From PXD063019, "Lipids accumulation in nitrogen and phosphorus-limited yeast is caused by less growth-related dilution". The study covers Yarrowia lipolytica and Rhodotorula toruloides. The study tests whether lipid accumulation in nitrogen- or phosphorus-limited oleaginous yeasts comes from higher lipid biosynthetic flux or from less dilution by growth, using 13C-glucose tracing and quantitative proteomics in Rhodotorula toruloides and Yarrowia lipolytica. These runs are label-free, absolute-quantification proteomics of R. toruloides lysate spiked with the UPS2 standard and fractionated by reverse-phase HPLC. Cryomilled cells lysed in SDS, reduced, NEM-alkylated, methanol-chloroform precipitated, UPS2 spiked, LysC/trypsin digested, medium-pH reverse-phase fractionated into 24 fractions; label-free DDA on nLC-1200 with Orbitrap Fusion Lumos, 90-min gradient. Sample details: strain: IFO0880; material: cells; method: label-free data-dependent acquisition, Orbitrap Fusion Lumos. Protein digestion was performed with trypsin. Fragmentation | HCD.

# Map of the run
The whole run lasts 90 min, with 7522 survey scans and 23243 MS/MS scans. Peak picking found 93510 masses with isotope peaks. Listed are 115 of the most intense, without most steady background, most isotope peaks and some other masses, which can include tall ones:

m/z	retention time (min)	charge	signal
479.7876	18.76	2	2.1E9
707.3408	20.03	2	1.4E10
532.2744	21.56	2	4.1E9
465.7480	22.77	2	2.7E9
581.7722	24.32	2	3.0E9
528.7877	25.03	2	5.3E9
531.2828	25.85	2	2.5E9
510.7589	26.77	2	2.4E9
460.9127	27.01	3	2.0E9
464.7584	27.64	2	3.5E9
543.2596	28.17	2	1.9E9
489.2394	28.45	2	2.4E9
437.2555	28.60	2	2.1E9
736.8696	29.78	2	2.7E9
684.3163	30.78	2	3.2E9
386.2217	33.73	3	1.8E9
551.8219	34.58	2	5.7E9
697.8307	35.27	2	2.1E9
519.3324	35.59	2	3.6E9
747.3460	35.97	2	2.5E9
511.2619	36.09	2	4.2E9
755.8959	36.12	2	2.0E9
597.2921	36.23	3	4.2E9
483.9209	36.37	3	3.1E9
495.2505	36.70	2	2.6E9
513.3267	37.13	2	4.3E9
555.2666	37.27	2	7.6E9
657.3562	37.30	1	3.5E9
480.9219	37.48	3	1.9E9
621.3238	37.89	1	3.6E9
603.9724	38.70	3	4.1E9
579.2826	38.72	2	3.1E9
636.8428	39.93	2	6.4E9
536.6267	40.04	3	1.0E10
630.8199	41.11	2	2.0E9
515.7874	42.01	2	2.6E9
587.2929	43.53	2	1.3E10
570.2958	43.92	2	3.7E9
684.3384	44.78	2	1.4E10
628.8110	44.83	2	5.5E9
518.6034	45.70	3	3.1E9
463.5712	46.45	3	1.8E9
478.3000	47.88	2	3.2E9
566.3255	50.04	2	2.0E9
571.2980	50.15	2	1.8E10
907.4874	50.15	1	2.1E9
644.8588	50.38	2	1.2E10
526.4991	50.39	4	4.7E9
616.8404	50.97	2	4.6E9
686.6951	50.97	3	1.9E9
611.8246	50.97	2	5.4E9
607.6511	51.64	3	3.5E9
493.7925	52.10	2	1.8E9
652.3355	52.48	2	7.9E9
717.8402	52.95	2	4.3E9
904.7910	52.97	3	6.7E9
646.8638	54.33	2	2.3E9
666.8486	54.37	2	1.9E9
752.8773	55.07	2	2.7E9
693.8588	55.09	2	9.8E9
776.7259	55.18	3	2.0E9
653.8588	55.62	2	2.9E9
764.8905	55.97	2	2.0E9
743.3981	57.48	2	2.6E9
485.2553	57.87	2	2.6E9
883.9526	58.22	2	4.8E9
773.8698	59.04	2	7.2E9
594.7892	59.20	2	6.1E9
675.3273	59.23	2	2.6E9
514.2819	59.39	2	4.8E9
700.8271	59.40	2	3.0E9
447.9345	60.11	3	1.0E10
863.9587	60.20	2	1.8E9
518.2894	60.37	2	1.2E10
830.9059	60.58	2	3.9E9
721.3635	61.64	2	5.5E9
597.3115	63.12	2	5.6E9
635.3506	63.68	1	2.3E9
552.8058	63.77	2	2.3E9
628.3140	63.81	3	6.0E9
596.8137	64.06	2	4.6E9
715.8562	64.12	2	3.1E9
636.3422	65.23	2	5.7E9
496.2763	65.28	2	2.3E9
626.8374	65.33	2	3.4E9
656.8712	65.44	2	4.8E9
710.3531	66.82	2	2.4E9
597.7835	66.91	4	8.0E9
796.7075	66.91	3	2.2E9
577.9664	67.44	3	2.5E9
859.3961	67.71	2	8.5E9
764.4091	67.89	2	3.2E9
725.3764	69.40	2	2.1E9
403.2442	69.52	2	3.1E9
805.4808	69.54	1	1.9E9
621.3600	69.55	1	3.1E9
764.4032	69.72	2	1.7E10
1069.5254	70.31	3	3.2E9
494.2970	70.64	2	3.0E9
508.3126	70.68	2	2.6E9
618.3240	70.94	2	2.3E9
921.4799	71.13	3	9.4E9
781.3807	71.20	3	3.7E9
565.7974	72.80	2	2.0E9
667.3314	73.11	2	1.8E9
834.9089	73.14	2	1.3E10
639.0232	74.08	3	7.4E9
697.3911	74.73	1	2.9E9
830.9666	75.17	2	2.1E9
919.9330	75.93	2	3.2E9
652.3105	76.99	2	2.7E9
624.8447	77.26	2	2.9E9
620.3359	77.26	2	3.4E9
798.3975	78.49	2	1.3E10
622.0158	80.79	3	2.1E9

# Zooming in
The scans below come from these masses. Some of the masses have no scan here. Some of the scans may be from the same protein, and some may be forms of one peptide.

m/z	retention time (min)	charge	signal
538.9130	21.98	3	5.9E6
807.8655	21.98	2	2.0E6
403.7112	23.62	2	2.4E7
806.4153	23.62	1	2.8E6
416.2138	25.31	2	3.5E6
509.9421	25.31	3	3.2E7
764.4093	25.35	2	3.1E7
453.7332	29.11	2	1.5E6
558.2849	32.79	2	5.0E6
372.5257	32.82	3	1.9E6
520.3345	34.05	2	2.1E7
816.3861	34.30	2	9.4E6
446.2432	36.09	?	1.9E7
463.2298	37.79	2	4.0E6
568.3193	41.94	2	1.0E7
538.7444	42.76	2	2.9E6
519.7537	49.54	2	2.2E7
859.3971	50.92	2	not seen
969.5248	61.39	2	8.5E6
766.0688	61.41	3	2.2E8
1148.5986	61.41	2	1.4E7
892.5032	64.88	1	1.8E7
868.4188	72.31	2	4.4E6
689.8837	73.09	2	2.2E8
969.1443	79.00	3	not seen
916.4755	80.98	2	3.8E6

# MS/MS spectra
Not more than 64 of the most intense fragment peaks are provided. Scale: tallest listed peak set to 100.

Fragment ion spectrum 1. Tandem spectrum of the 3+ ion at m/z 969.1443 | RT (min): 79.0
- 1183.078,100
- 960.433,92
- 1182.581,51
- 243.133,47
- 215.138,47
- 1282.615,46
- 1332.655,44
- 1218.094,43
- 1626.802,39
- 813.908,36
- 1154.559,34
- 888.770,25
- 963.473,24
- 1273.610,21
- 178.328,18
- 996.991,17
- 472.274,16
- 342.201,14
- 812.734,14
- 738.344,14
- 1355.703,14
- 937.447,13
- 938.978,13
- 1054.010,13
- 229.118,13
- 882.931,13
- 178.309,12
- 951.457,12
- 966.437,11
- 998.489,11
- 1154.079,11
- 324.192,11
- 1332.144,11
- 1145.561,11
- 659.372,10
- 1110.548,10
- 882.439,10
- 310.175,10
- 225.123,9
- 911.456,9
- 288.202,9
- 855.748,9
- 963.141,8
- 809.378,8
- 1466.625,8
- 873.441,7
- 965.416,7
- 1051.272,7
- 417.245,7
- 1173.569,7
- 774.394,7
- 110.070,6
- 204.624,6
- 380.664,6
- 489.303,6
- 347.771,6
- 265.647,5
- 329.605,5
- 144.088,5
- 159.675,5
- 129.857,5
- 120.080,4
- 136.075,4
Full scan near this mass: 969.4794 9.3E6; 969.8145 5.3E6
Interpreted peaks: 288.202: y2, 417.245: y3, 659.372: y5, 774.394: y6, 911.456: y7, 998.489: y8, 1145.561: y9, 1355.703: y11, 1626.802: y14, 813.908: y14++, 882.439: y15++, 938.978: y16++, 1054.010: y18++, 1110.548: y19++, 1154.079: y20++, 1182.581: y21++, 1218.094: y22++, 1282.615: y23++, 1332.144: y24++, 243.133: b2, 342.201: b3, 873.441: y15-H2O++, 1173.569: y21-H2O++, 1273.610: y23-H2O++, 225.123: b2-H2O, 324.192: b3-H2O, 215.138: a2, 963.141: precursor-H2O+++, 963.473: precursor-NH3+++, 229.118: int VE, 110.070: immonium H, 120.080: immonium F, 1183.078: y21++ M+1
ID: ELVEAGSLDDLHPSSPLFSHDLEELR (99%)
Source protein: Uncharacterized protein (AAT19DRAFT_14568, A0A2T0A877)

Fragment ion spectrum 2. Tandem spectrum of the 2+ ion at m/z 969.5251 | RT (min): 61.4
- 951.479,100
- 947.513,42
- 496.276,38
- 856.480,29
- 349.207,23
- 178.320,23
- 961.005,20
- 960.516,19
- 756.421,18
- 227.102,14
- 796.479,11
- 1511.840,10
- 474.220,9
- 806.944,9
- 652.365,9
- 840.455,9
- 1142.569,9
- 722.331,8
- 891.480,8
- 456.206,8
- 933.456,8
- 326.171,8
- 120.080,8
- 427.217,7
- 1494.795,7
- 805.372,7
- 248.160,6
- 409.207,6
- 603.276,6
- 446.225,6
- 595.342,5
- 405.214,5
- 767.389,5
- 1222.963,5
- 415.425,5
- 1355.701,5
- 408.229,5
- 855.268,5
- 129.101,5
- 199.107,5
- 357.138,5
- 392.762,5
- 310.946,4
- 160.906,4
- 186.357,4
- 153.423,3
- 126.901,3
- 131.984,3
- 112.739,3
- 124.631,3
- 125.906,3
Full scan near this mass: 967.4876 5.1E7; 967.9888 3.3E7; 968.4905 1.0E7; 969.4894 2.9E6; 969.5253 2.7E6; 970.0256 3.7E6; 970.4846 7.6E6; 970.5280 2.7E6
Interpreted peaks: 796.479: y7, 1511.840: y14, 756.421: y14++, 806.944: y15++, 856.480: y16++, 227.102: b2, 326.171: b3, 427.217: b4, 767.389: b8, 1142.569: b11, 1494.795: y14-NH3, 409.207: b4-H2O, 199.107: a2, 960.516: precursor-H2O++, 961.005: precursor-NH3++, 120.080: immonium F
ID: PEVTPTAAVFETPVRPAR (90%)
Source protein: FGENESH: predicted gene_11.27 protein (FGENESH: predicted gene_11.27, A0A0K3CMG8)

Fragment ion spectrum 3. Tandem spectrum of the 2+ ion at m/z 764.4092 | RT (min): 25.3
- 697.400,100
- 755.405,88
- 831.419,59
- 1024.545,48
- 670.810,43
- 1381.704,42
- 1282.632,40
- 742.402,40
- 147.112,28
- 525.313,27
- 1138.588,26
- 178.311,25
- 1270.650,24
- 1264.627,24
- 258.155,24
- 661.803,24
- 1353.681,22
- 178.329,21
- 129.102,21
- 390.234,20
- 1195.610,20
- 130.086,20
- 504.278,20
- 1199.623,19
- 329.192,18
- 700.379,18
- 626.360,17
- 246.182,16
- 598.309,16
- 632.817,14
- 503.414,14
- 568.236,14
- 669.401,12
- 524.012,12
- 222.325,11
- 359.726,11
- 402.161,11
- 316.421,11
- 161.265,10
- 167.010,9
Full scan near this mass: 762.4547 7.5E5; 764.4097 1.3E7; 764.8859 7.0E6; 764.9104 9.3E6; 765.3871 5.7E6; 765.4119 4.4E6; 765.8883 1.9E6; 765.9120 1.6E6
Interpreted peaks: 147.112: y1, 246.182: y2, 390.234: y4, 504.278: y5, 831.419: y8, 1199.623: y12, 1270.650: y13, 258.155: b2, 329.192: b3, 525.313: b5, 626.360: b6, 697.400: b7, 1024.545: b10, 1138.588: b11, 1195.610: b12, 598.309: b12++, 1282.632: b13, 1381.704: b14, 129.102: y1-H2O, 130.086: y1-NH3, 1264.627: b13-H2O, 632.817: b13-H2O++, 669.401: a7, 755.405: precursor-H2O++, 402.161: int TENG
ID: TRAPVTAPTENGSVK (99%)
Source protein: Uncharacterized protein (AAT19DRAFT_14581, A0A2T0A882)

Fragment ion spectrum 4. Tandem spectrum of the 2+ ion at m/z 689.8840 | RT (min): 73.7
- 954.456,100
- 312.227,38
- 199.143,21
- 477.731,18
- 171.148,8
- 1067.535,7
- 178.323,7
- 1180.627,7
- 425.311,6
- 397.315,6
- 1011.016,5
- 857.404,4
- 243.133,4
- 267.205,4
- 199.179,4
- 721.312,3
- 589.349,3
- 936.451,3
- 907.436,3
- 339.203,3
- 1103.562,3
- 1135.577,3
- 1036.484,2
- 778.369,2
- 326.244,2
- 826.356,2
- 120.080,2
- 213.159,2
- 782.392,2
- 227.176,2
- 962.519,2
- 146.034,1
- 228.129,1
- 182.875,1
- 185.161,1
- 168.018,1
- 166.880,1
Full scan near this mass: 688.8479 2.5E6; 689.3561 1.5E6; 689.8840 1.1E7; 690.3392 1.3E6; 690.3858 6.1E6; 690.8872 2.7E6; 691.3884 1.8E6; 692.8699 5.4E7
Interpreted peaks: 857.404: y7, 954.456: y8, 477.731: y8++, 1067.535: y9, 1180.627: y10, 199.143: b2, 312.227: b3, 425.311: b4, 936.451: y8-H2O, 171.148: a2, 397.315: a4, 199.179: int LI-CO, 213.159: int VL, 227.176: int LI, 326.244: int VLI, 120.080: immonium F
ID: VVLIPPTDFYSK (90%)
Source protein: BY PROTMAP: gi|472586077|gb|EMS23619.1| aspartate aminotransferase [Rhodosporidium toruloides NP11] (FGENESH: predicted gene_1.151, A0A0K3C775)

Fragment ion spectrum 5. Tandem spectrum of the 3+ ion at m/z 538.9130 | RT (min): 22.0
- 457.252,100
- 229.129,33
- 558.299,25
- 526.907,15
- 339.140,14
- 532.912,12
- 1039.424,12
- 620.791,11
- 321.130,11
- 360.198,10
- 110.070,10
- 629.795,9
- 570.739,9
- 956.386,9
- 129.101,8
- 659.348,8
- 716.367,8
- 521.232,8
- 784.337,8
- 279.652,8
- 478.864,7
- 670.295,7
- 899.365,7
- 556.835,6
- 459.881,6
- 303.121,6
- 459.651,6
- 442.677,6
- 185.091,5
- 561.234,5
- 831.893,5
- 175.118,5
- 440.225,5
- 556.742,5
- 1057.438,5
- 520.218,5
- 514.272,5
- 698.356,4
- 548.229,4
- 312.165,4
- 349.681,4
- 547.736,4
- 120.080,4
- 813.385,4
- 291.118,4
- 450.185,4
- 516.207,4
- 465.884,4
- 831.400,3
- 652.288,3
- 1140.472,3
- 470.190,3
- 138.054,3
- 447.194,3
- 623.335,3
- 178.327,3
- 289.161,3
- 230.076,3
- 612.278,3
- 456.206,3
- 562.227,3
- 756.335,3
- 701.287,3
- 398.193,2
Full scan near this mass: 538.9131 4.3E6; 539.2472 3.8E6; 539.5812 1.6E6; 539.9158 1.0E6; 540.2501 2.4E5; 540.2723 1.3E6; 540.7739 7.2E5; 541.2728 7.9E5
Interpreted peaks: 175.118: y1, 289.161: y2, 360.198: y3, 457.252: y4, 229.129: y4++, 558.299: y5, 279.652: y5++, 659.348: y6, 716.367: y7, 831.400: y8, 339.140: b3, 670.295: b6, 784.337: b7, 899.365: b8, 450.185: b8++, 956.386: b9, 1057.438: b10, 440.225: y4-NH3, 698.356: y7-H2O, 349.681: y7-H2O++, 813.385: y8-H2O, 629.795: y12-H2O++, 321.130: b3-H2O, 652.288: b6-H2O, 1039.424: b10-H2O, 520.218: b10-H2O++, 1140.472: b11-H2O, 570.739: b11-H2O++, 532.912: precursor-H2O+++, 185.091: int PS, 230.076: int NN[Deamidated], 561.234: int PSFNN[Deamidated], 110.070: immonium H, 120.080: immonium F
ID: NSHPSFNN[Deamidated]GTTPANR (99%)
Source protein: FGENESH: predicted gene_16.167 protein (FGENESH: predicted gene_16.167, A0A0K3CS11)

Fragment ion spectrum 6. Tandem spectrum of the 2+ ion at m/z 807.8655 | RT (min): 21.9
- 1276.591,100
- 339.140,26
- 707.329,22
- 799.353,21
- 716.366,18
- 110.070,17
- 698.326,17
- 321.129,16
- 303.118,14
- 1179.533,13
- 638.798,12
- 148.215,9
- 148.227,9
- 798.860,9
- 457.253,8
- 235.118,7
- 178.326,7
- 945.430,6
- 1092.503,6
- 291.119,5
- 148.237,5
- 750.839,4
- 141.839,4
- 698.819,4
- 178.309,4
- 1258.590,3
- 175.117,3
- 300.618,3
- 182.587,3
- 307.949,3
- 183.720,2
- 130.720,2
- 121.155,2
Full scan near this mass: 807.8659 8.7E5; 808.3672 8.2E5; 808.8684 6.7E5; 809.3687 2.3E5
The same neutral mass as scan 5, in a different charge state and at about the same time. The peaks in common include that scan's b3, y1, y4 and y7.
Interpreted peaks: 175.117: y1, 457.253: y4, 716.366: y7, 945.430: y9, 1092.503: y10, 1179.533: y11, 1276.591: y12, 638.798: y12++, 707.329: y13++, 750.839: y14++, 339.140: b3, 1258.590: y12-H2O, 698.326: y13-H2O++, 698.819: y13-NH3++, 321.129: b3-H2O, 798.860: precursor-H2O++, 799.353: precursor-NH3++, 235.118: int HP, 110.070: immonium H
ID: NSHPSFNN[Deamidated]GTTPANR (95%)
Source protein: FGENESH: predicted gene_16.167 protein (FGENESH: predicted gene_16.167, A0A0K3CS11)

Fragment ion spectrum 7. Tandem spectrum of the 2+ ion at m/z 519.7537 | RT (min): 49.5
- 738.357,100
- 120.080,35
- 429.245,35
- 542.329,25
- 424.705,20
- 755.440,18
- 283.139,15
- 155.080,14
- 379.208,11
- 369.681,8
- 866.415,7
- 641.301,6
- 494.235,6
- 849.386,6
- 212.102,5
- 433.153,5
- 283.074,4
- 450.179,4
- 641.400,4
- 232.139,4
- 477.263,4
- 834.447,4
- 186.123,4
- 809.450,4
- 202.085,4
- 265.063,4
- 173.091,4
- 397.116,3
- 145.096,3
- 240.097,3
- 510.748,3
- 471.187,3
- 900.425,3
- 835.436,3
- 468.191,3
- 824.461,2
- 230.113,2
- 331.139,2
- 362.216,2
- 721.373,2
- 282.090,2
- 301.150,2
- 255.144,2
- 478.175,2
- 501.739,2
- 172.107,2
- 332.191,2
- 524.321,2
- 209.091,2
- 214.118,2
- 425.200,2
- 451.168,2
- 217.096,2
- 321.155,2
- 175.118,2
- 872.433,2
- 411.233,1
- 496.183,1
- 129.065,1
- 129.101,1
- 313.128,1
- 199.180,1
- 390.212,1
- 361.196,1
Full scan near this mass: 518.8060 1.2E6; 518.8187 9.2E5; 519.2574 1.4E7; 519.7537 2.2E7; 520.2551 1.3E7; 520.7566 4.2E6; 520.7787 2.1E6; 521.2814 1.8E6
Interpreted peaks: 175.118: y1, 232.139: y2, 379.208: y3, 494.235: y4, 641.301: y5, 321.155: y5++, 738.357: y6, 369.681: y6++, 866.415: y7, 173.091: b2, 301.150: b3, 361.196: y3-H2O, 849.386: y7-NH3, 424.705: y7-H2O++, 425.200: y7-NH3++, 155.080: b2-H2O, 283.139: b3-H2O, 145.096: a2, 510.748: precursor-H2O++, 212.102: int TQ-H2O, 230.113: int TQ, 120.080: immonium F
ID: ATQPFDFGR (99%)
Source protein: BY PROTMAP: gi|472587970|gb|EMS25466.1| a-pheromone processing metallopeptidase ste23 [Rhodosporidium toruloides NP11] gi|647401526|emb|CDR47827.1| RHTO0S15e02498g1_1 [Rhodosporidium toruloides] (FGENESH: predicted gene_7.431, A0A0K3CI54)

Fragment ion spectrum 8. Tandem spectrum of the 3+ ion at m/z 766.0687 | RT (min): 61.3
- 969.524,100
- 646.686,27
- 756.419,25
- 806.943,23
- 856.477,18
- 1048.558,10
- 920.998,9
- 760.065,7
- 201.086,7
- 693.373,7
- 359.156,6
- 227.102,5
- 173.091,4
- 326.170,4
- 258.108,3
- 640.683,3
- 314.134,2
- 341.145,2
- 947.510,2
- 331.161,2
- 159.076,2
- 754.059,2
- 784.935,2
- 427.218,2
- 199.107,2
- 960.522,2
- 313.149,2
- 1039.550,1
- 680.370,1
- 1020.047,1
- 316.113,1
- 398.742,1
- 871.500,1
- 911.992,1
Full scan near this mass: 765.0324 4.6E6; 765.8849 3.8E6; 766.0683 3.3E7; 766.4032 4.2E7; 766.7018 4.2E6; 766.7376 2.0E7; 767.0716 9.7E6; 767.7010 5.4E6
Relative to scan 2, the neutral mass is about 358.15 Da heavier. The two peak together, so the shorter may have broken off the longer in the ion source. The peaks in common include scan 2's y14++, y15++ and y16++.
Interpreted peaks: 398.742: y7++, 756.419: y14++, 806.943: y15++, 856.477: y16++, 920.998: y17++, 969.524: y18++, 1020.047: y19++, 680.370: y19+++, 1048.558: y20++, 201.086: b2, 258.108: b3, 359.156: b4, 911.992: y17-H2O++, 960.522: y18-H2O++, 1039.550: y20-H2O++, 341.145: b4-H2O, 173.091: a2, 331.161: a4, 760.065: precursor-H2O+++, 159.076: int GT, 199.107: int TP, 227.102: int PE, 326.170: int PEV, 427.218: int TPEV
ID: AEGTPEVTPTAAVFETPVRPAR (90%)
Source protein: FGENESH: predicted gene_11.27 protein (FGENESH: predicted gene_11.27, A0A0K3CMG8)

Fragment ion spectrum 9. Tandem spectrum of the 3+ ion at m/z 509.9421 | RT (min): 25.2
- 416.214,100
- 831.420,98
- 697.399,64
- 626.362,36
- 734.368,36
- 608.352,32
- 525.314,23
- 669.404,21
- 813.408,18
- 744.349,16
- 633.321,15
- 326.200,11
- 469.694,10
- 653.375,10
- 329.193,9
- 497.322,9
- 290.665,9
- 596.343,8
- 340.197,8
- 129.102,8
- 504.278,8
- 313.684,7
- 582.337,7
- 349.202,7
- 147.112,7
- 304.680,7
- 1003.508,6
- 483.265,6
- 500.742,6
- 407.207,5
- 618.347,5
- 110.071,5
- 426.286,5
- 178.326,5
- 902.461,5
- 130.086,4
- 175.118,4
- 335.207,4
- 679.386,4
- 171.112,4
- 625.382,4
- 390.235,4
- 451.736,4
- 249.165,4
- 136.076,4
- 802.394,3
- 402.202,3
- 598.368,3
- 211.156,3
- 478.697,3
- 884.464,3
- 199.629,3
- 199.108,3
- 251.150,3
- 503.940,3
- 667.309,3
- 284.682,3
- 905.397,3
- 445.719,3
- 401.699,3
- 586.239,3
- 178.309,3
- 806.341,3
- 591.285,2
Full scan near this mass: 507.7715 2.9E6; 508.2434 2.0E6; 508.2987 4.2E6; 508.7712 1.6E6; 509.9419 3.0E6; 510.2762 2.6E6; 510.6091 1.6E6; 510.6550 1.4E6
Same neutral mass as scan 3, in a different charge state and at about the same time. Recurring here: that scan's b3, b5, b6, b7, y1, y4, y5 and y8.
Interpreted peaks: 147.112: y1, 390.235: y4, 504.278: y5, 633.321: y6, 734.368: y7, 831.420: y8, 416.214: y8++, 902.461: y9, 451.736: y9++, 1003.508: y10, 329.193: b3, 525.314: b5, 626.362: b6, 313.684: b6++, 697.399: b7, 349.202: b7++, 129.102: y1-H2O, 130.086: y1-NH3, 813.408: y8-H2O, 407.207: y8-H2O++, 608.352: b6-H2O, 304.680: b6-H2O++, 679.386: b7-H2O, 340.197: b7-H2O++, 497.322: a5, 598.368: a6, 669.404: a7, 503.940: precursor-H2O+++, 171.112: int PT-CO, 199.108: int PT
ID: TRAPVTAPTENGSVK (99%)
Source protein: Uncharacterized protein (AAT19DRAFT_14581, A0A2T0A882)

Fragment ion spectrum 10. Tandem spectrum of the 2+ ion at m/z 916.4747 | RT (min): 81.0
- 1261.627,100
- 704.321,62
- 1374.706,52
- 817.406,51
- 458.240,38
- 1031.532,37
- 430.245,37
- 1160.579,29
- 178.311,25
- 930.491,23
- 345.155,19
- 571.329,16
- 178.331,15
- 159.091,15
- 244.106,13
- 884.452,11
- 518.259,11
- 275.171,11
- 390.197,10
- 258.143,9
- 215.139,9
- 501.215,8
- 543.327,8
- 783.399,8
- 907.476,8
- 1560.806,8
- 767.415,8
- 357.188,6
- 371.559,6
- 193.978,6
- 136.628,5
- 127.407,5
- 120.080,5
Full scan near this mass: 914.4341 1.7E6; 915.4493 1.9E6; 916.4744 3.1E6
Interpreted peaks: 275.171: y2, 390.197: y3, 518.259: y4, 704.321: y6, 817.406: y7, 930.491: y8, 1031.532: y9, 1160.579: y10, 1261.627: y11, 1374.706: y12, 1560.806: y13, 215.139: b2, 458.240: b4, 571.329: b5, 258.143: y2-NH3, 783.399: b7-H2O, 884.452: b8-H2O, 430.245: a4, 543.327: a5, 907.476: precursor-H2O++, 244.106: int GW, 345.155: int TGW, 159.091: immonium W
ID: LTGWITETILGEQDQK (99%)
Source protein: BY PROTMAP: gi|472585758|gb|EMS23309.1| Ras-like guanine nucleotide exchange factor [Rhodosporidium toruloides NP11] gi|647400555|emb|CDR46122.1| RHTO0S12e00694g1_1 [Rhodosporidium toruloides] (FGENESH: predicted gene_14.243, A0A0K3CQ78)

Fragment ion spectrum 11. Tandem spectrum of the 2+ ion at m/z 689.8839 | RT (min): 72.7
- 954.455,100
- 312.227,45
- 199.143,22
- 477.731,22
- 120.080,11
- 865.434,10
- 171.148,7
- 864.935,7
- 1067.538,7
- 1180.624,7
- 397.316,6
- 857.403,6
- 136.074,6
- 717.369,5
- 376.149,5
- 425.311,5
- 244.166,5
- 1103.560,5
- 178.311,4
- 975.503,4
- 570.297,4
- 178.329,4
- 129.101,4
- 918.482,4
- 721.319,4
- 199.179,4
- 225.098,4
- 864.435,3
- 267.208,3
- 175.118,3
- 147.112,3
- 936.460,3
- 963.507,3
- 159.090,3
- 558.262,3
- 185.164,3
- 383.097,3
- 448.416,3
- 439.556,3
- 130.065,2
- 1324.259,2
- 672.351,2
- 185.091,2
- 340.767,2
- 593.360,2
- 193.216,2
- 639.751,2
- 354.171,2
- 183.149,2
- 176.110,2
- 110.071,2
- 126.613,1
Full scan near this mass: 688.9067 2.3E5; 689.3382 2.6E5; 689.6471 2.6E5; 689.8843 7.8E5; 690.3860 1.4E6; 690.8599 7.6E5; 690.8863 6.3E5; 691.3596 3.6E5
The same precursor as scan 4. Recurring here: scan 4's b2, b3, b4, y7, y8, y8++, y9 and y10.
Interpreted peaks: 147.112: y1, 857.403: y7, 954.455: y8, 477.731: y8++, 1067.538: y9, 1180.624: y10, 199.143: b2, 312.227: b3, 425.311: b4, 129.101: y1-H2O, 171.148: a2, 397.316: a4, 721.319: int PPTDFY, 120.080: immonium F, 136.074: immonium Y
ID: VVLIPPTDFYSK (90%)
Source protein: BY PROTMAP: gi|472586077|gb|EMS23619.1| aspartate aminotransferase [Rhodosporidium toruloides NP11] (FGENESH: predicted gene_1.151, A0A0K3C775)

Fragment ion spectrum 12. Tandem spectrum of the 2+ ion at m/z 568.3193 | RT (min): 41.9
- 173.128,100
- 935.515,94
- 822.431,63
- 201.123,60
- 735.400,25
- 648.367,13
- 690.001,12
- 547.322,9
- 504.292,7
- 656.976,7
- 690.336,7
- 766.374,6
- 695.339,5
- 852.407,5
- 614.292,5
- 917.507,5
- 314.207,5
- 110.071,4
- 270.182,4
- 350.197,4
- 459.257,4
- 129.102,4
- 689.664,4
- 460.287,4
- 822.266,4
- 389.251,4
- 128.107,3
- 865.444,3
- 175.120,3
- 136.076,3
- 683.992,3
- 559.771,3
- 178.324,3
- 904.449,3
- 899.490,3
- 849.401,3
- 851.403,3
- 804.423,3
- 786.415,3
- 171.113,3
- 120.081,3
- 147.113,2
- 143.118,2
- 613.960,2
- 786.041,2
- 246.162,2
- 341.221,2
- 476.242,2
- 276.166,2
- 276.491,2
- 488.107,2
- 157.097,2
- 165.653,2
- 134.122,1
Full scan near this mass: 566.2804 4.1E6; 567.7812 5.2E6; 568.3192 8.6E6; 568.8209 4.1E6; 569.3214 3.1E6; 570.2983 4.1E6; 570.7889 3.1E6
Interpreted peaks: 175.120: y1, 276.166: y2, 389.251: y3, 460.287: y4, 547.322: y5, 648.367: y6, 735.400: y7, 822.431: y8, 935.515: y9, 201.123: b2, 314.207: b3, 804.423: y8-H2O, 917.507: y9-H2O, 459.257: y9-H2O++, 173.128: a2
ID: TVLSSTSALTR (99%)
Source protein: BY PROTMAP: gi|472585758|gb|EMS23309.1| Ras-like guanine nucleotide exchange factor [Rhodosporidium toruloides NP11] gi|647400555|emb|CDR46122.1| RHTO0S12e00694g1_1 [Rhodosporidium toruloides] (FGENESH: predicted gene_14.243, A0A0K3CQ78)

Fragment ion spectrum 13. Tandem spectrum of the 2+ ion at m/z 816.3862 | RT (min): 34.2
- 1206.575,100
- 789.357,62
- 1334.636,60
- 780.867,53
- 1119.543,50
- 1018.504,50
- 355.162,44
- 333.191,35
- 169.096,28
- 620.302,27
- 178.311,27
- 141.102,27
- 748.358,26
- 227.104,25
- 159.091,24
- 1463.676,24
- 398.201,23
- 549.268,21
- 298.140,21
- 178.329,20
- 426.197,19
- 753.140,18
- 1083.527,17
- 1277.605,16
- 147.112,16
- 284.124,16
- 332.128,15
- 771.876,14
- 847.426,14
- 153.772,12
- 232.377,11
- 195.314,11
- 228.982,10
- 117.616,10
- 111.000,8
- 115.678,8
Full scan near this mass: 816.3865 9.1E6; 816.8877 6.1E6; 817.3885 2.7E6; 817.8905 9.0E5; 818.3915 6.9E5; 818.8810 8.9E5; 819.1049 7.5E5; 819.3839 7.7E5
Interpreted peaks: 147.112: y1, 333.191: y2, 549.268: y4, 620.302: y5, 748.358: y6, 847.426: y7, 1018.504: y9, 1119.543: y10, 1206.575: y11, 1277.605: y12, 1334.636: y13, 1463.676: y14, 780.867: y15++, 169.096: b2, 298.140: b3, 355.162: b4, 426.197: b5, 771.876: y15-H2O++, 141.102: a2, 398.201: a5, 227.104: int PE, 284.124: int PEG, 159.091: immonium W
ID: APEGASTGNVQASEWK (99%)
Source protein: BY PROTMAP: gi|472586077|gb|EMS23619.1| aspartate aminotransferase [Rhodosporidium toruloides NP11] (FGENESH: predicted gene_1.151, A0A0K3C775)

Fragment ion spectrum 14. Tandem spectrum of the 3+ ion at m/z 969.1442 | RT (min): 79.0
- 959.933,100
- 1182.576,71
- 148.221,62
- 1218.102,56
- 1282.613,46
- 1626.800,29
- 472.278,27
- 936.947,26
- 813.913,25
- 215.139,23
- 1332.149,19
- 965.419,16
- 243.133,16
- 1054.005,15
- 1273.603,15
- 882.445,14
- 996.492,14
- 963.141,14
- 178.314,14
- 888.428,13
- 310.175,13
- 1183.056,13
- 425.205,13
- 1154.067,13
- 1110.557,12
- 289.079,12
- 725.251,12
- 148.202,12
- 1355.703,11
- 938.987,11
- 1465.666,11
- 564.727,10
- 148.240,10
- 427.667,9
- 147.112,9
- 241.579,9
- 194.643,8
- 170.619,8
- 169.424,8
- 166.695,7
The same precursor as scan 1 and at about the same time. Shared peaks include scan 1's y16++, y18++, y19++, y20++, y21++, y22++, y23++ and y24++.
Interpreted peaks: 1355.703: y11, 1626.800: y14, 813.913: y14++, 882.445: y15++, 938.987: y16++, 996.492: y17++, 1054.005: y18++, 1110.557: y19++, 1154.067: y20++, 1182.576: y21++, 1218.102: y22++, 1282.613: y23++, 1332.149: y24++, 243.133: b2, 1273.603: y23-H2O++, 215.139: a2, 963.141: precursor-H2O+++
ID: ELVEAGSLDDLHPSSPLFSHDLEELR (90%)
Source protein: Uncharacterized protein (AAT19DRAFT_14568, A0A2T0A877)

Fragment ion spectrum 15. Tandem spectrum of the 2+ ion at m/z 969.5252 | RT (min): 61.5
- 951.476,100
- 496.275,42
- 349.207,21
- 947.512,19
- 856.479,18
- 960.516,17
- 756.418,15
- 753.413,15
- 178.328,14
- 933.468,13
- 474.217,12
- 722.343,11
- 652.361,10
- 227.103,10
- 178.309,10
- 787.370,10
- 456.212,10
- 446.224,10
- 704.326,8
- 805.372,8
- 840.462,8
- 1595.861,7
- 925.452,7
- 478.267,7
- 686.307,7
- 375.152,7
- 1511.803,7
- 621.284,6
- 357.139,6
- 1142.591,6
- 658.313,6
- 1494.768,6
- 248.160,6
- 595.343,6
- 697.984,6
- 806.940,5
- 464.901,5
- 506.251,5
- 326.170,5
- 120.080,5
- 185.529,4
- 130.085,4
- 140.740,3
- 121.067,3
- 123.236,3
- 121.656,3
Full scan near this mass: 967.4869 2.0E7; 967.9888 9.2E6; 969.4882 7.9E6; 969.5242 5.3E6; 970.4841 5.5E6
Same precursor as scan 2 and at about the same time. Shared peaks include scan 2's b2, b3, b11, y14++, y15++ and y16++.
Interpreted peaks: 1511.803: y14, 756.418: y14++, 806.940: y15++, 856.479: y16++, 227.103: b2, 326.170: b3, 1142.591: b11, 1595.861: b15, 506.251: b5-H2O, 960.516: precursor-H2O++, 120.080: immonium F
ID: PEVTPTAAVFETPVRPAR (80%)
Source protein: FGENESH: predicted gene_11.27 protein (FGENESH: predicted gene_11.27, A0A0K3CMG8), if the peptide is right

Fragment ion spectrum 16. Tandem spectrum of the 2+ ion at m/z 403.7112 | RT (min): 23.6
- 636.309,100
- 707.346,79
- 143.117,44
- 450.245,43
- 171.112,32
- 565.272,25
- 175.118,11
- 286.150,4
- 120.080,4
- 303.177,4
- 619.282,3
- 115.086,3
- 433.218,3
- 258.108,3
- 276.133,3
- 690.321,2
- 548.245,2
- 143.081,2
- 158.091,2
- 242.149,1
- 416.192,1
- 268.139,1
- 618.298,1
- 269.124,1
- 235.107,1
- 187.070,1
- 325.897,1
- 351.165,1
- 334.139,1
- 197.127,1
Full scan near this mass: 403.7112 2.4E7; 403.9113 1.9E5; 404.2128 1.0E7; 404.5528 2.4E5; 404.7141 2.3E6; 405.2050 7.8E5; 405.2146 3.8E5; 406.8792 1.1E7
Interpreted peaks: 175.118: y1, 303.177: y2, 450.245: y3, 565.272: y4, 636.309: y5, 707.346: y6, 171.112: b2, 242.149: b3, 158.091: y1-NH3, 286.150: y2-NH3, 433.218: y3-NH3, 548.245: y4-NH3, 618.298: y5-H2O, 619.282: y5-NH3, 690.321: y6-NH3, 143.117: a2, 115.086: int AA-CO, 143.081: int AA, 187.070: int AD, 258.108: int AAD, 276.133: int FQ, 334.139: int ADF, 120.080: immonium F
ID: VAADFQR (99%)
Source protein: t-SNARE (AAT19DRAFT_16401, A0A2T0A391)

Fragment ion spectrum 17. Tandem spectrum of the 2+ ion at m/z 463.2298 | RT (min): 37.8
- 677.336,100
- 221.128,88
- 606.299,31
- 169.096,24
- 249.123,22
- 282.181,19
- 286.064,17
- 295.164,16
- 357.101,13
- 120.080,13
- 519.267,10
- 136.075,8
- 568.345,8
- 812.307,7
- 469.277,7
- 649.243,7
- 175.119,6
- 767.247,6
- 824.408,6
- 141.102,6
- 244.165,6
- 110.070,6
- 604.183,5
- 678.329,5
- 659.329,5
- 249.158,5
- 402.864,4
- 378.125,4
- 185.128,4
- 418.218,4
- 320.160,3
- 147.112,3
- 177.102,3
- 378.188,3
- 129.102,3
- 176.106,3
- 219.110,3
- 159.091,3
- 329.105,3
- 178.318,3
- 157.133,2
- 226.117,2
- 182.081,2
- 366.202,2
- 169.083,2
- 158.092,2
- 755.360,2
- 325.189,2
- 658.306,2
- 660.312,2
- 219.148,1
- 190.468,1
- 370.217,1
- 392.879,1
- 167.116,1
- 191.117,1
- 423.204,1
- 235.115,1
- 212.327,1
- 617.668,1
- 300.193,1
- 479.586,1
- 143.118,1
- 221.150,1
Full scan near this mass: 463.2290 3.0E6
Interpreted peaks: 175.119: y1, 418.218: y3, 519.267: y4, 606.299: y5, 677.336: y6, 824.408: y7, 249.123: b2, 320.160: b3, 158.092: y1-NH3, 659.329: y6-H2O, 660.312: y6-NH3, 221.128: a2, 120.080: immonium F, 159.091: immonium W
ID: TFASTGWR (99%)
Source protein: BY PROTMAP: gi|472586077|gb|EMS23619.1| aspartate aminotransferase [Rhodosporidium toruloides NP11] (FGENESH: predicted gene_1.151, A0A0K3C775)

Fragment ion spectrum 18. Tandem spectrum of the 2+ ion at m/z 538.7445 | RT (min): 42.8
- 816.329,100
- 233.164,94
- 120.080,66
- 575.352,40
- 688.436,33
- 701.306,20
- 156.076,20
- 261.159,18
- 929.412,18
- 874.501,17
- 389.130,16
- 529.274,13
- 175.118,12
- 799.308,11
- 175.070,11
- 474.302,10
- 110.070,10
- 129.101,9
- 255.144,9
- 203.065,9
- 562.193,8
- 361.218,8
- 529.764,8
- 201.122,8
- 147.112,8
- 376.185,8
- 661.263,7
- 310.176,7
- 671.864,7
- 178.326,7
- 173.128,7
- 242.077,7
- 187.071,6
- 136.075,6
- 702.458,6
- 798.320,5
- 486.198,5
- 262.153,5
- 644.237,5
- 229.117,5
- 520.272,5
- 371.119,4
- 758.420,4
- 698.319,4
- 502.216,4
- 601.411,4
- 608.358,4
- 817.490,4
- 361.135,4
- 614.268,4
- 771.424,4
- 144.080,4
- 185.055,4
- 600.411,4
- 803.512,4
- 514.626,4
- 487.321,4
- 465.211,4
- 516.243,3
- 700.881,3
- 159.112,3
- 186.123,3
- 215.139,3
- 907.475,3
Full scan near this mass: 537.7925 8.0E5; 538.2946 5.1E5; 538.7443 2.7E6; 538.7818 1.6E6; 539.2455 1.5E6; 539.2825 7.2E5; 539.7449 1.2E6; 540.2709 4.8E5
Interpreted peaks: 156.076: y1, 255.144: y2, 614.268: y5, 701.306: y6, 816.329: y7, 929.412: y8, 465.211: y8++, 261.159: b2, 376.185: b3, 798.320: y7-H2O, 799.308: y7-NH3, 233.164: a2, 175.070: int DS-CO, 185.055: int DS-H2O, 201.122: int LD-CO, 203.065: int DS, 229.117: int LD, 110.070: immonium H, 120.080: immonium F
ID: FLDSNNMVH (99%)
Source protein: Serine/threonine-protein phosphatase (Rt10032_c04g2076, A0A511KCG4)

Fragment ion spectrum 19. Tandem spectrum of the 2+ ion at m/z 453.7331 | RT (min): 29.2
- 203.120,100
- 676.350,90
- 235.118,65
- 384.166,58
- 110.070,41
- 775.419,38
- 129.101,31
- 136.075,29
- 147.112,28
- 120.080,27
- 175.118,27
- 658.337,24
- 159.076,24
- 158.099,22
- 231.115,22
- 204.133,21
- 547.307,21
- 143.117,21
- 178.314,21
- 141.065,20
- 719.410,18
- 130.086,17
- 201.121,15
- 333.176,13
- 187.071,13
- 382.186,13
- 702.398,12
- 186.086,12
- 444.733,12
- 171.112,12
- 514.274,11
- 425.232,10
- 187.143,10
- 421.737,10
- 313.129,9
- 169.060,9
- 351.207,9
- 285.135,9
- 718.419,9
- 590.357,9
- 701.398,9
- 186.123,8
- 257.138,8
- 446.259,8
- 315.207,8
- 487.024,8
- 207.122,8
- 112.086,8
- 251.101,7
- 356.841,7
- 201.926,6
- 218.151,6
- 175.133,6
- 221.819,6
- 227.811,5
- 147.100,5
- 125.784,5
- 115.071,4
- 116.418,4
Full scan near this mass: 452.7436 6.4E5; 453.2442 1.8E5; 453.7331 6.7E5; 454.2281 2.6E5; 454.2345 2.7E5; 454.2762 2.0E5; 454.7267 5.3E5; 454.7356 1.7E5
Interpreted peaks: 147.112: y1, 204.133: y2, 333.176: y3, 446.259: y4, 547.307: y5, 676.350: y6, 775.419: y7, 231.115: b2, 129.101: y1-H2O, 130.086: y1-NH3, 186.123: y2-H2O, 658.337: y6-H2O, 203.120: a2
ID: MVETLEGK (99%)
Source protein: BY PROTMAP: gi|472587970|gb|EMS25466.1| a-pheromone processing metallopeptidase ste23 [Rhodosporidium toruloides NP11] gi|647401526|emb|CDR47827.1| RHTO0S15e02498g1_1 [Rhodosporidium toruloides] (FGENESH: predicted gene_7.431, A0A0K3CI54)

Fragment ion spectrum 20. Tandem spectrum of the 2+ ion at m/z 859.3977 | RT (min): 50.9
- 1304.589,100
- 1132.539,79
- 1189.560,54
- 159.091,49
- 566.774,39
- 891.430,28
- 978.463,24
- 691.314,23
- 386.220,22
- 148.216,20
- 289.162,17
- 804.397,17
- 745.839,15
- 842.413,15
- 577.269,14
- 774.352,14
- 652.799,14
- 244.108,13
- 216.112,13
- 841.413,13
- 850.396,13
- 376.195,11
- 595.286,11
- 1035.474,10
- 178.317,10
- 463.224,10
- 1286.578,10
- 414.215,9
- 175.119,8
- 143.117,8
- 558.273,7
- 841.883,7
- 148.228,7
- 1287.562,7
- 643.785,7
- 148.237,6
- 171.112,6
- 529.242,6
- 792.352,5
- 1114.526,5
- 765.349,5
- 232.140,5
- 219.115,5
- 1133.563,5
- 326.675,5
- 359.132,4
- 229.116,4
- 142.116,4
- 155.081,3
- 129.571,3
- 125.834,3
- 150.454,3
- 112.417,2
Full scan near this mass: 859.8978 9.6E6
Interpreted peaks: 175.119: y1, 232.140: y2, 289.162: y3, 376.195: y4, 463.224: y5, 577.269: y6, 691.314: y7, 804.397: y8, 891.430: y9, 978.463: y10, 1035.474: y11, 1132.539: y12, 566.774: y12++, 1189.560: y13, 595.286: y13++, 1304.589: y14, 652.799: y14++, 745.839: y15++, 774.352: y16++, 171.112: b2, 414.215: b4, 529.242: b5, 1114.526: y12-H2O, 1286.578: y14-H2O, 1287.562: y14-NH3, 643.785: y14-H2O++, 765.349: y16-H2O++, 143.117: a2, 386.220: a4, 850.396: precursor-H2O++, 155.081: int GP, 216.112: int GW-CO, 244.108: int GW, 159.091: immonium W
ID: GLGWN[Deamidated]GPGSSLNNSSGGR (99%)
Source protein: G-patch domain-containing protein (AAT19DRAFT_10807, A0A2S9ZY14)

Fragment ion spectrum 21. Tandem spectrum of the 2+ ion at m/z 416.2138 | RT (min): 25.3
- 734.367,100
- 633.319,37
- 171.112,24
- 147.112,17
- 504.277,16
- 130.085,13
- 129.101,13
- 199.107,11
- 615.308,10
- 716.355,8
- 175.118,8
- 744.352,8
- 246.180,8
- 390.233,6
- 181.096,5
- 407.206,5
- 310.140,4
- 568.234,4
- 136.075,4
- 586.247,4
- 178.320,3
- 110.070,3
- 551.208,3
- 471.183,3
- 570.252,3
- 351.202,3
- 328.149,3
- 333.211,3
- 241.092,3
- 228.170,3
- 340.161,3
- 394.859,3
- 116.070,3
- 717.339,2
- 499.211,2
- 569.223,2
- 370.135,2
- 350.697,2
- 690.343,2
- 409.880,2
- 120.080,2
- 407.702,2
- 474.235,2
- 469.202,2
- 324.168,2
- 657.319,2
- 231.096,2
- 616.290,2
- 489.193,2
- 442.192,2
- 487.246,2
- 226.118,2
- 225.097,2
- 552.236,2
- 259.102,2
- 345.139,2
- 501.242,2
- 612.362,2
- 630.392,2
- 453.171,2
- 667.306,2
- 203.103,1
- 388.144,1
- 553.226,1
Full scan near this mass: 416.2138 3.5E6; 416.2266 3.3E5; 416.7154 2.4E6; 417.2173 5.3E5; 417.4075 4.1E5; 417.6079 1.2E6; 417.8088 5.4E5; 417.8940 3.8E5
Against scan 3, the neutral mass is about 696.39 Da lighter. Shared peaks include that scan's y1, y2, y4 and y5. Moved by the same mass: that scan's b10 to 328.149 (b3 here), b11 to 442.192 (b4 here), b12 to 499.211 (b5 here), b13 to 586.247 (b6 here).
Interpreted peaks: 147.112: y1, 246.180: y2, 333.211: y3, 390.233: y4, 504.277: y5, 633.319: y6, 734.367: y7, 199.107: b2, 328.149: b3, 442.192: b4, 499.211: b5, 586.247: b6, 129.101: y1-H2O, 130.085: y1-NH3, 228.170: y2-H2O, 487.246: y5-NH3, 615.308: y6-H2O, 616.290: y6-NH3, 716.355: y7-H2O, 717.339: y7-NH3, 181.096: b2-H2O, 310.140: b3-H2O, 568.234: b6-H2O, 569.223: b6-NH3, 667.306: b7-H2O, 171.112: a2, 407.206: precursor-H2O++, 407.702: precursor-NH3++, 203.103: int TE-CO, 231.096: int TE, 241.092: int NGS-H2O, 259.102: int NGS, 345.139: int TEN, 388.144: int ENGS
ID: PTENGSVK (99%)
Source protein: Uncharacterized protein (AAT19DRAFT_14581, A0A2T0A882)

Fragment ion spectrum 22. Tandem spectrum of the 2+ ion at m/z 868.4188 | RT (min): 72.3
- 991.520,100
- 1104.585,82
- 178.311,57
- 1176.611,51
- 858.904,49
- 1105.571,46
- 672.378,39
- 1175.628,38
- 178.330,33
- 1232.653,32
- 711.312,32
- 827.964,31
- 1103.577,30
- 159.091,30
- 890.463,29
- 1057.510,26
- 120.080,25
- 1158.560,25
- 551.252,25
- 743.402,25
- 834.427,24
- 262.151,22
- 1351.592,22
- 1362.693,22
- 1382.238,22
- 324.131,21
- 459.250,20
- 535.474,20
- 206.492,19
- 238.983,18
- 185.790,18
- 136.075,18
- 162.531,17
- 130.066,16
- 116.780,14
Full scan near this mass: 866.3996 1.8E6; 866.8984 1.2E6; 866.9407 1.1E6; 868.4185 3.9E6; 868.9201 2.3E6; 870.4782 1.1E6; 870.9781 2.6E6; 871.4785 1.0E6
Interpreted peaks: 672.378: y6, 743.402: y7, 890.463: y8, 991.520: y9, 1104.585: y10, 1232.653: y11, 120.080: immonium F
ID: ADGEMQITFAPALSER (90%)
Source protein: Uncharacterized protein (AAT19DRAFT_14581, A0A2T0A882)

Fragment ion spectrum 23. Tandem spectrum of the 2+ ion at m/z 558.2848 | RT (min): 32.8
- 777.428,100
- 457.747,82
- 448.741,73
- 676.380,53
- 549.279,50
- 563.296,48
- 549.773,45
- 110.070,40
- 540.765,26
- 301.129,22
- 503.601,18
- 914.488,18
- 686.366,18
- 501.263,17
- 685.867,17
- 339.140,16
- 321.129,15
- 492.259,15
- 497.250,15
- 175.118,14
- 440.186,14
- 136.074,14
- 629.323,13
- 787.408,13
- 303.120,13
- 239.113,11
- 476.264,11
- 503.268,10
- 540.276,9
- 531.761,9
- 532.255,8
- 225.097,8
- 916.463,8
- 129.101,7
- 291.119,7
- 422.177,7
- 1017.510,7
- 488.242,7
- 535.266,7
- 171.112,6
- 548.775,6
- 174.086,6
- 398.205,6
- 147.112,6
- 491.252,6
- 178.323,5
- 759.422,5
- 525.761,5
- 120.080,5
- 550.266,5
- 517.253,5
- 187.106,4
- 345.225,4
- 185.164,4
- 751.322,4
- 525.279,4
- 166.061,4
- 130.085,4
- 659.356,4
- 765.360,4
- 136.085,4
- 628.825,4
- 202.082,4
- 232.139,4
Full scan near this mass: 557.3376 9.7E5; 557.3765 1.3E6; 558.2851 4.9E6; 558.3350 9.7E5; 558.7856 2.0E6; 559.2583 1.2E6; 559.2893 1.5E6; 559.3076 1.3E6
Interpreted peaks: 175.118: y1, 232.139: y2, 345.225: y3, 476.264: y4, 563.296: y5, 676.380: y6, 777.428: y7, 914.488: y8, 457.747: y8++, 501.263: y9++, 202.082: b2, 339.140: b3, 440.186: b4, 659.356: y6-NH3, 759.422: y7-H2O, 448.741: y8-H2O++, 492.259: y9-H2O++, 321.129: b3-H2O, 422.177: b4-H2O, 535.266: b5-H2O, 174.086: a2, 549.279: precursor-H2O++, 549.773: precursor-NH3++, 171.112: int LG, 225.097: int SH, 239.113: int HT, 110.070: immonium H
ID: NSHTISMLGR (99%)
Source protein: BY PROTMAP: gi|472585758|gb|EMS23309.1| Ras-like guanine nucleotide exchange factor [Rhodosporidium toruloides NP11] gi|647400555|emb|CDR46122.1| RHTO0S12e00694g1_1 [Rhodosporidium toruloides] (FGENESH: predicted gene_14.243, A0A0K3CQ78)

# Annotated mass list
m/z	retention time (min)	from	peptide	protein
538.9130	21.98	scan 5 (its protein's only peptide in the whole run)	NSHPSFNN[Deamidated]GTTPANR	FGENESH: predicted gene_16.167 protein (A0A0K3CS11) (rests on one peptide)
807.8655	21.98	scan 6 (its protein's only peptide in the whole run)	NSHPSFNN[Deamidated]GTTPANR	FGENESH: predicted gene_16.167 protein (A0A0K3CS11) (rests on one peptide)
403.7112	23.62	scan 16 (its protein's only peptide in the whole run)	VAADFQR	t-SNARE (A0A2T0A391) (rests on one peptide)
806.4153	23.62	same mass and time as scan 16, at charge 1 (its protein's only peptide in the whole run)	VAADFQR	t-SNARE (A0A2T0A391) (rests on one peptide)
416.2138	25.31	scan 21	PTENGSVK	Uncharacterized protein (A0A2T0A882)
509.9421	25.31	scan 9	TRAPVTAPTENGSVK	Uncharacterized protein (A0A2T0A882)
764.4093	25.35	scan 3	TRAPVTAPTENGSVK	Uncharacterized protein (A0A2T0A882)
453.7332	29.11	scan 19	MVETLEGK	BY PROTMAP: gi|472587970|gb|EMS25466.1| a-pheromone processing metallopeptidase ste23 [Rhodosporidium toruloides NP11] gi|647401526|emb|CDR47827.1| RHTO0S15e02498g1_1 [Rhodosporidium toruloides] (A0A0K3CI54)
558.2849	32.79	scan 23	NSHTISMLGR	BY PROTMAP: gi|472585758|gb|EMS23309.1| Ras-like guanine nucleotide exchange factor [Rhodosporidium toruloides NP11] gi|647400555|emb|CDR46122.1| RHTO0S12e00694g1_1 [Rhodosporidium toruloides] (A0A0K3CQ78)
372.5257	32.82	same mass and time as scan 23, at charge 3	NSHTISMLGR	BY PROTMAP: gi|472585758|gb|EMS23309.1| Ras-like guanine nucleotide exchange factor [Rhodosporidium toruloides NP11] gi|647400555|emb|CDR46122.1| RHTO0S12e00694g1_1 [Rhodosporidium toruloides] (A0A0K3CQ78)
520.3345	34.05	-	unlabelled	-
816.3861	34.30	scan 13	APEGASTGNVQASEWK	BY PROTMAP: gi|472586077|gb|EMS23619.1| aspartate aminotransferase [Rhodosporidium toruloides NP11] (A0A0K3C775)
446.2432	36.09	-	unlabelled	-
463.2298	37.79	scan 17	TFASTGWR	BY PROTMAP: gi|472586077|gb|EMS23619.1| aspartate aminotransferase [Rhodosporidium toruloides NP11] (A0A0K3C775)
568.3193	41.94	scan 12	TVLSSTSALTR	BY PROTMAP: gi|472585758|gb|EMS23309.1| Ras-like guanine nucleotide exchange factor [Rhodosporidium toruloides NP11] gi|647400555|emb|CDR46122.1| RHTO0S12e00694g1_1 [Rhodosporidium toruloides] (A0A0K3CQ78)
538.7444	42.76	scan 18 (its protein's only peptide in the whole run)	FLDSNNMVH	Serine/threonine-protein phosphatase (A0A511KCG4) (rests on one peptide)
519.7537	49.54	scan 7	ATQPFDFGR	BY PROTMAP: gi|472587970|gb|EMS25466.1| a-pheromone processing metallopeptidase ste23 [Rhodosporidium toruloides NP11] gi|647401526|emb|CDR47827.1| RHTO0S15e02498g1_1 [Rhodosporidium toruloides] (A0A0K3CI54)
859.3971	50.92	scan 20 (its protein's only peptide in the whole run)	GLGWN[Deamidated]GPGSSLNNSSGGR	G-patch domain-containing protein (A0A2S9ZY14) (rests on one peptide)
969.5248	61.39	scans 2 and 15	PEVTPTAAVFETPVRPAR	FGENESH: predicted gene_11.27 protein (A0A0K3CMG8)
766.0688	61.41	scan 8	AEGTPEVTPTAAVFETPVRPAR	FGENESH: predicted gene_11.27 protein (A0A0K3CMG8)
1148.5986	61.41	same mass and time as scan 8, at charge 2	AEGTPEVTPTAAVFETPVRPAR	FGENESH: predicted gene_11.27 protein (A0A0K3CMG8)
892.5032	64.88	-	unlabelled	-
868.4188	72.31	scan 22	ADGEMQITFAPALSER	Uncharacterized protein (A0A2T0A882)
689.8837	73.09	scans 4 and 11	VVLIPPTDFYSK	BY PROTMAP: gi|472586077|gb|EMS23619.1| aspartate aminotransferase [Rhodosporidium toruloides NP11] (A0A0K3C775)
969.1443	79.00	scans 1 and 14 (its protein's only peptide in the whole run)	ELVEAGSLDDLHPSSPLFSHDLEELR	Uncharacterized protein (A0A2T0A877) (rests on one peptide)
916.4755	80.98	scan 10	LTGWITETILGEQDQK	BY PROTMAP: gi|472585758|gb|EMS23309.1| Ras-like guanine nucleotide exchange factor [Rhodosporidium toruloides NP11] gi|647400555|emb|CDR46122.1| RHTO0S12e00694g1_1 [Rhodosporidium toruloides] (A0A0K3CQ78)

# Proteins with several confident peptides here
- Scans 2 and 8: 2 peptides of FGENESH: predicted gene_11.27 protein (FGENESH: predicted gene_11.27, A0A0K3CMG8). These scans cover residues 208-229 of its 383 residues. Scan 15 may belong here too.
- Scans 3, 9, 21 and 22: 3 peptides of Uncharacterized protein (AAT19DRAFT_14581, A0A2T0A882). These scans cover residues 578-593 and 834-848 of its 886 residues.
- Scans 4, 11, 13 and 17: 3 peptides of BY PROTMAP: gi|472586077|gb|EMS23619.1| aspartate aminotransferase [Rhodosporidium toruloides NP11] (FGENESH: predicted gene_1.151, A0A0K3C775). These scans cover residues 186-201, 288-295 and 413-424 of its 462 residues.
- Scans 7 and 19: 2 peptides of BY PROTMAP: gi|472587970|gb|EMS25466.1| a-pheromone processing metallopeptidase ste23 [Rhodosporidium toruloides NP11] gi|647401526|emb|CDR47827.1| RHTO0S15e02498g1_1 [Rhodosporidium toruloides] (FGENESH: predicted gene_7.431, A0A0K3CI54). These scans cover residues 4-12 and 743-750 of its 1070 residues.
- Scans 10, 12 and 23: 3 peptides of BY PROTMAP: gi|472585758|gb|EMS23309.1| Ras-like guanine nucleotide exchange factor [Rhodosporidium toruloides NP11] gi|647400555|emb|CDR46122.1| RHTO0S12e00694g1_1 [Rhodosporidium toruloides] (FGENESH: predicted gene_14.243, A0A0K3CQ78). These scans cover residues 161-171, 625-634 and 1150-1165 of its 1369 residues.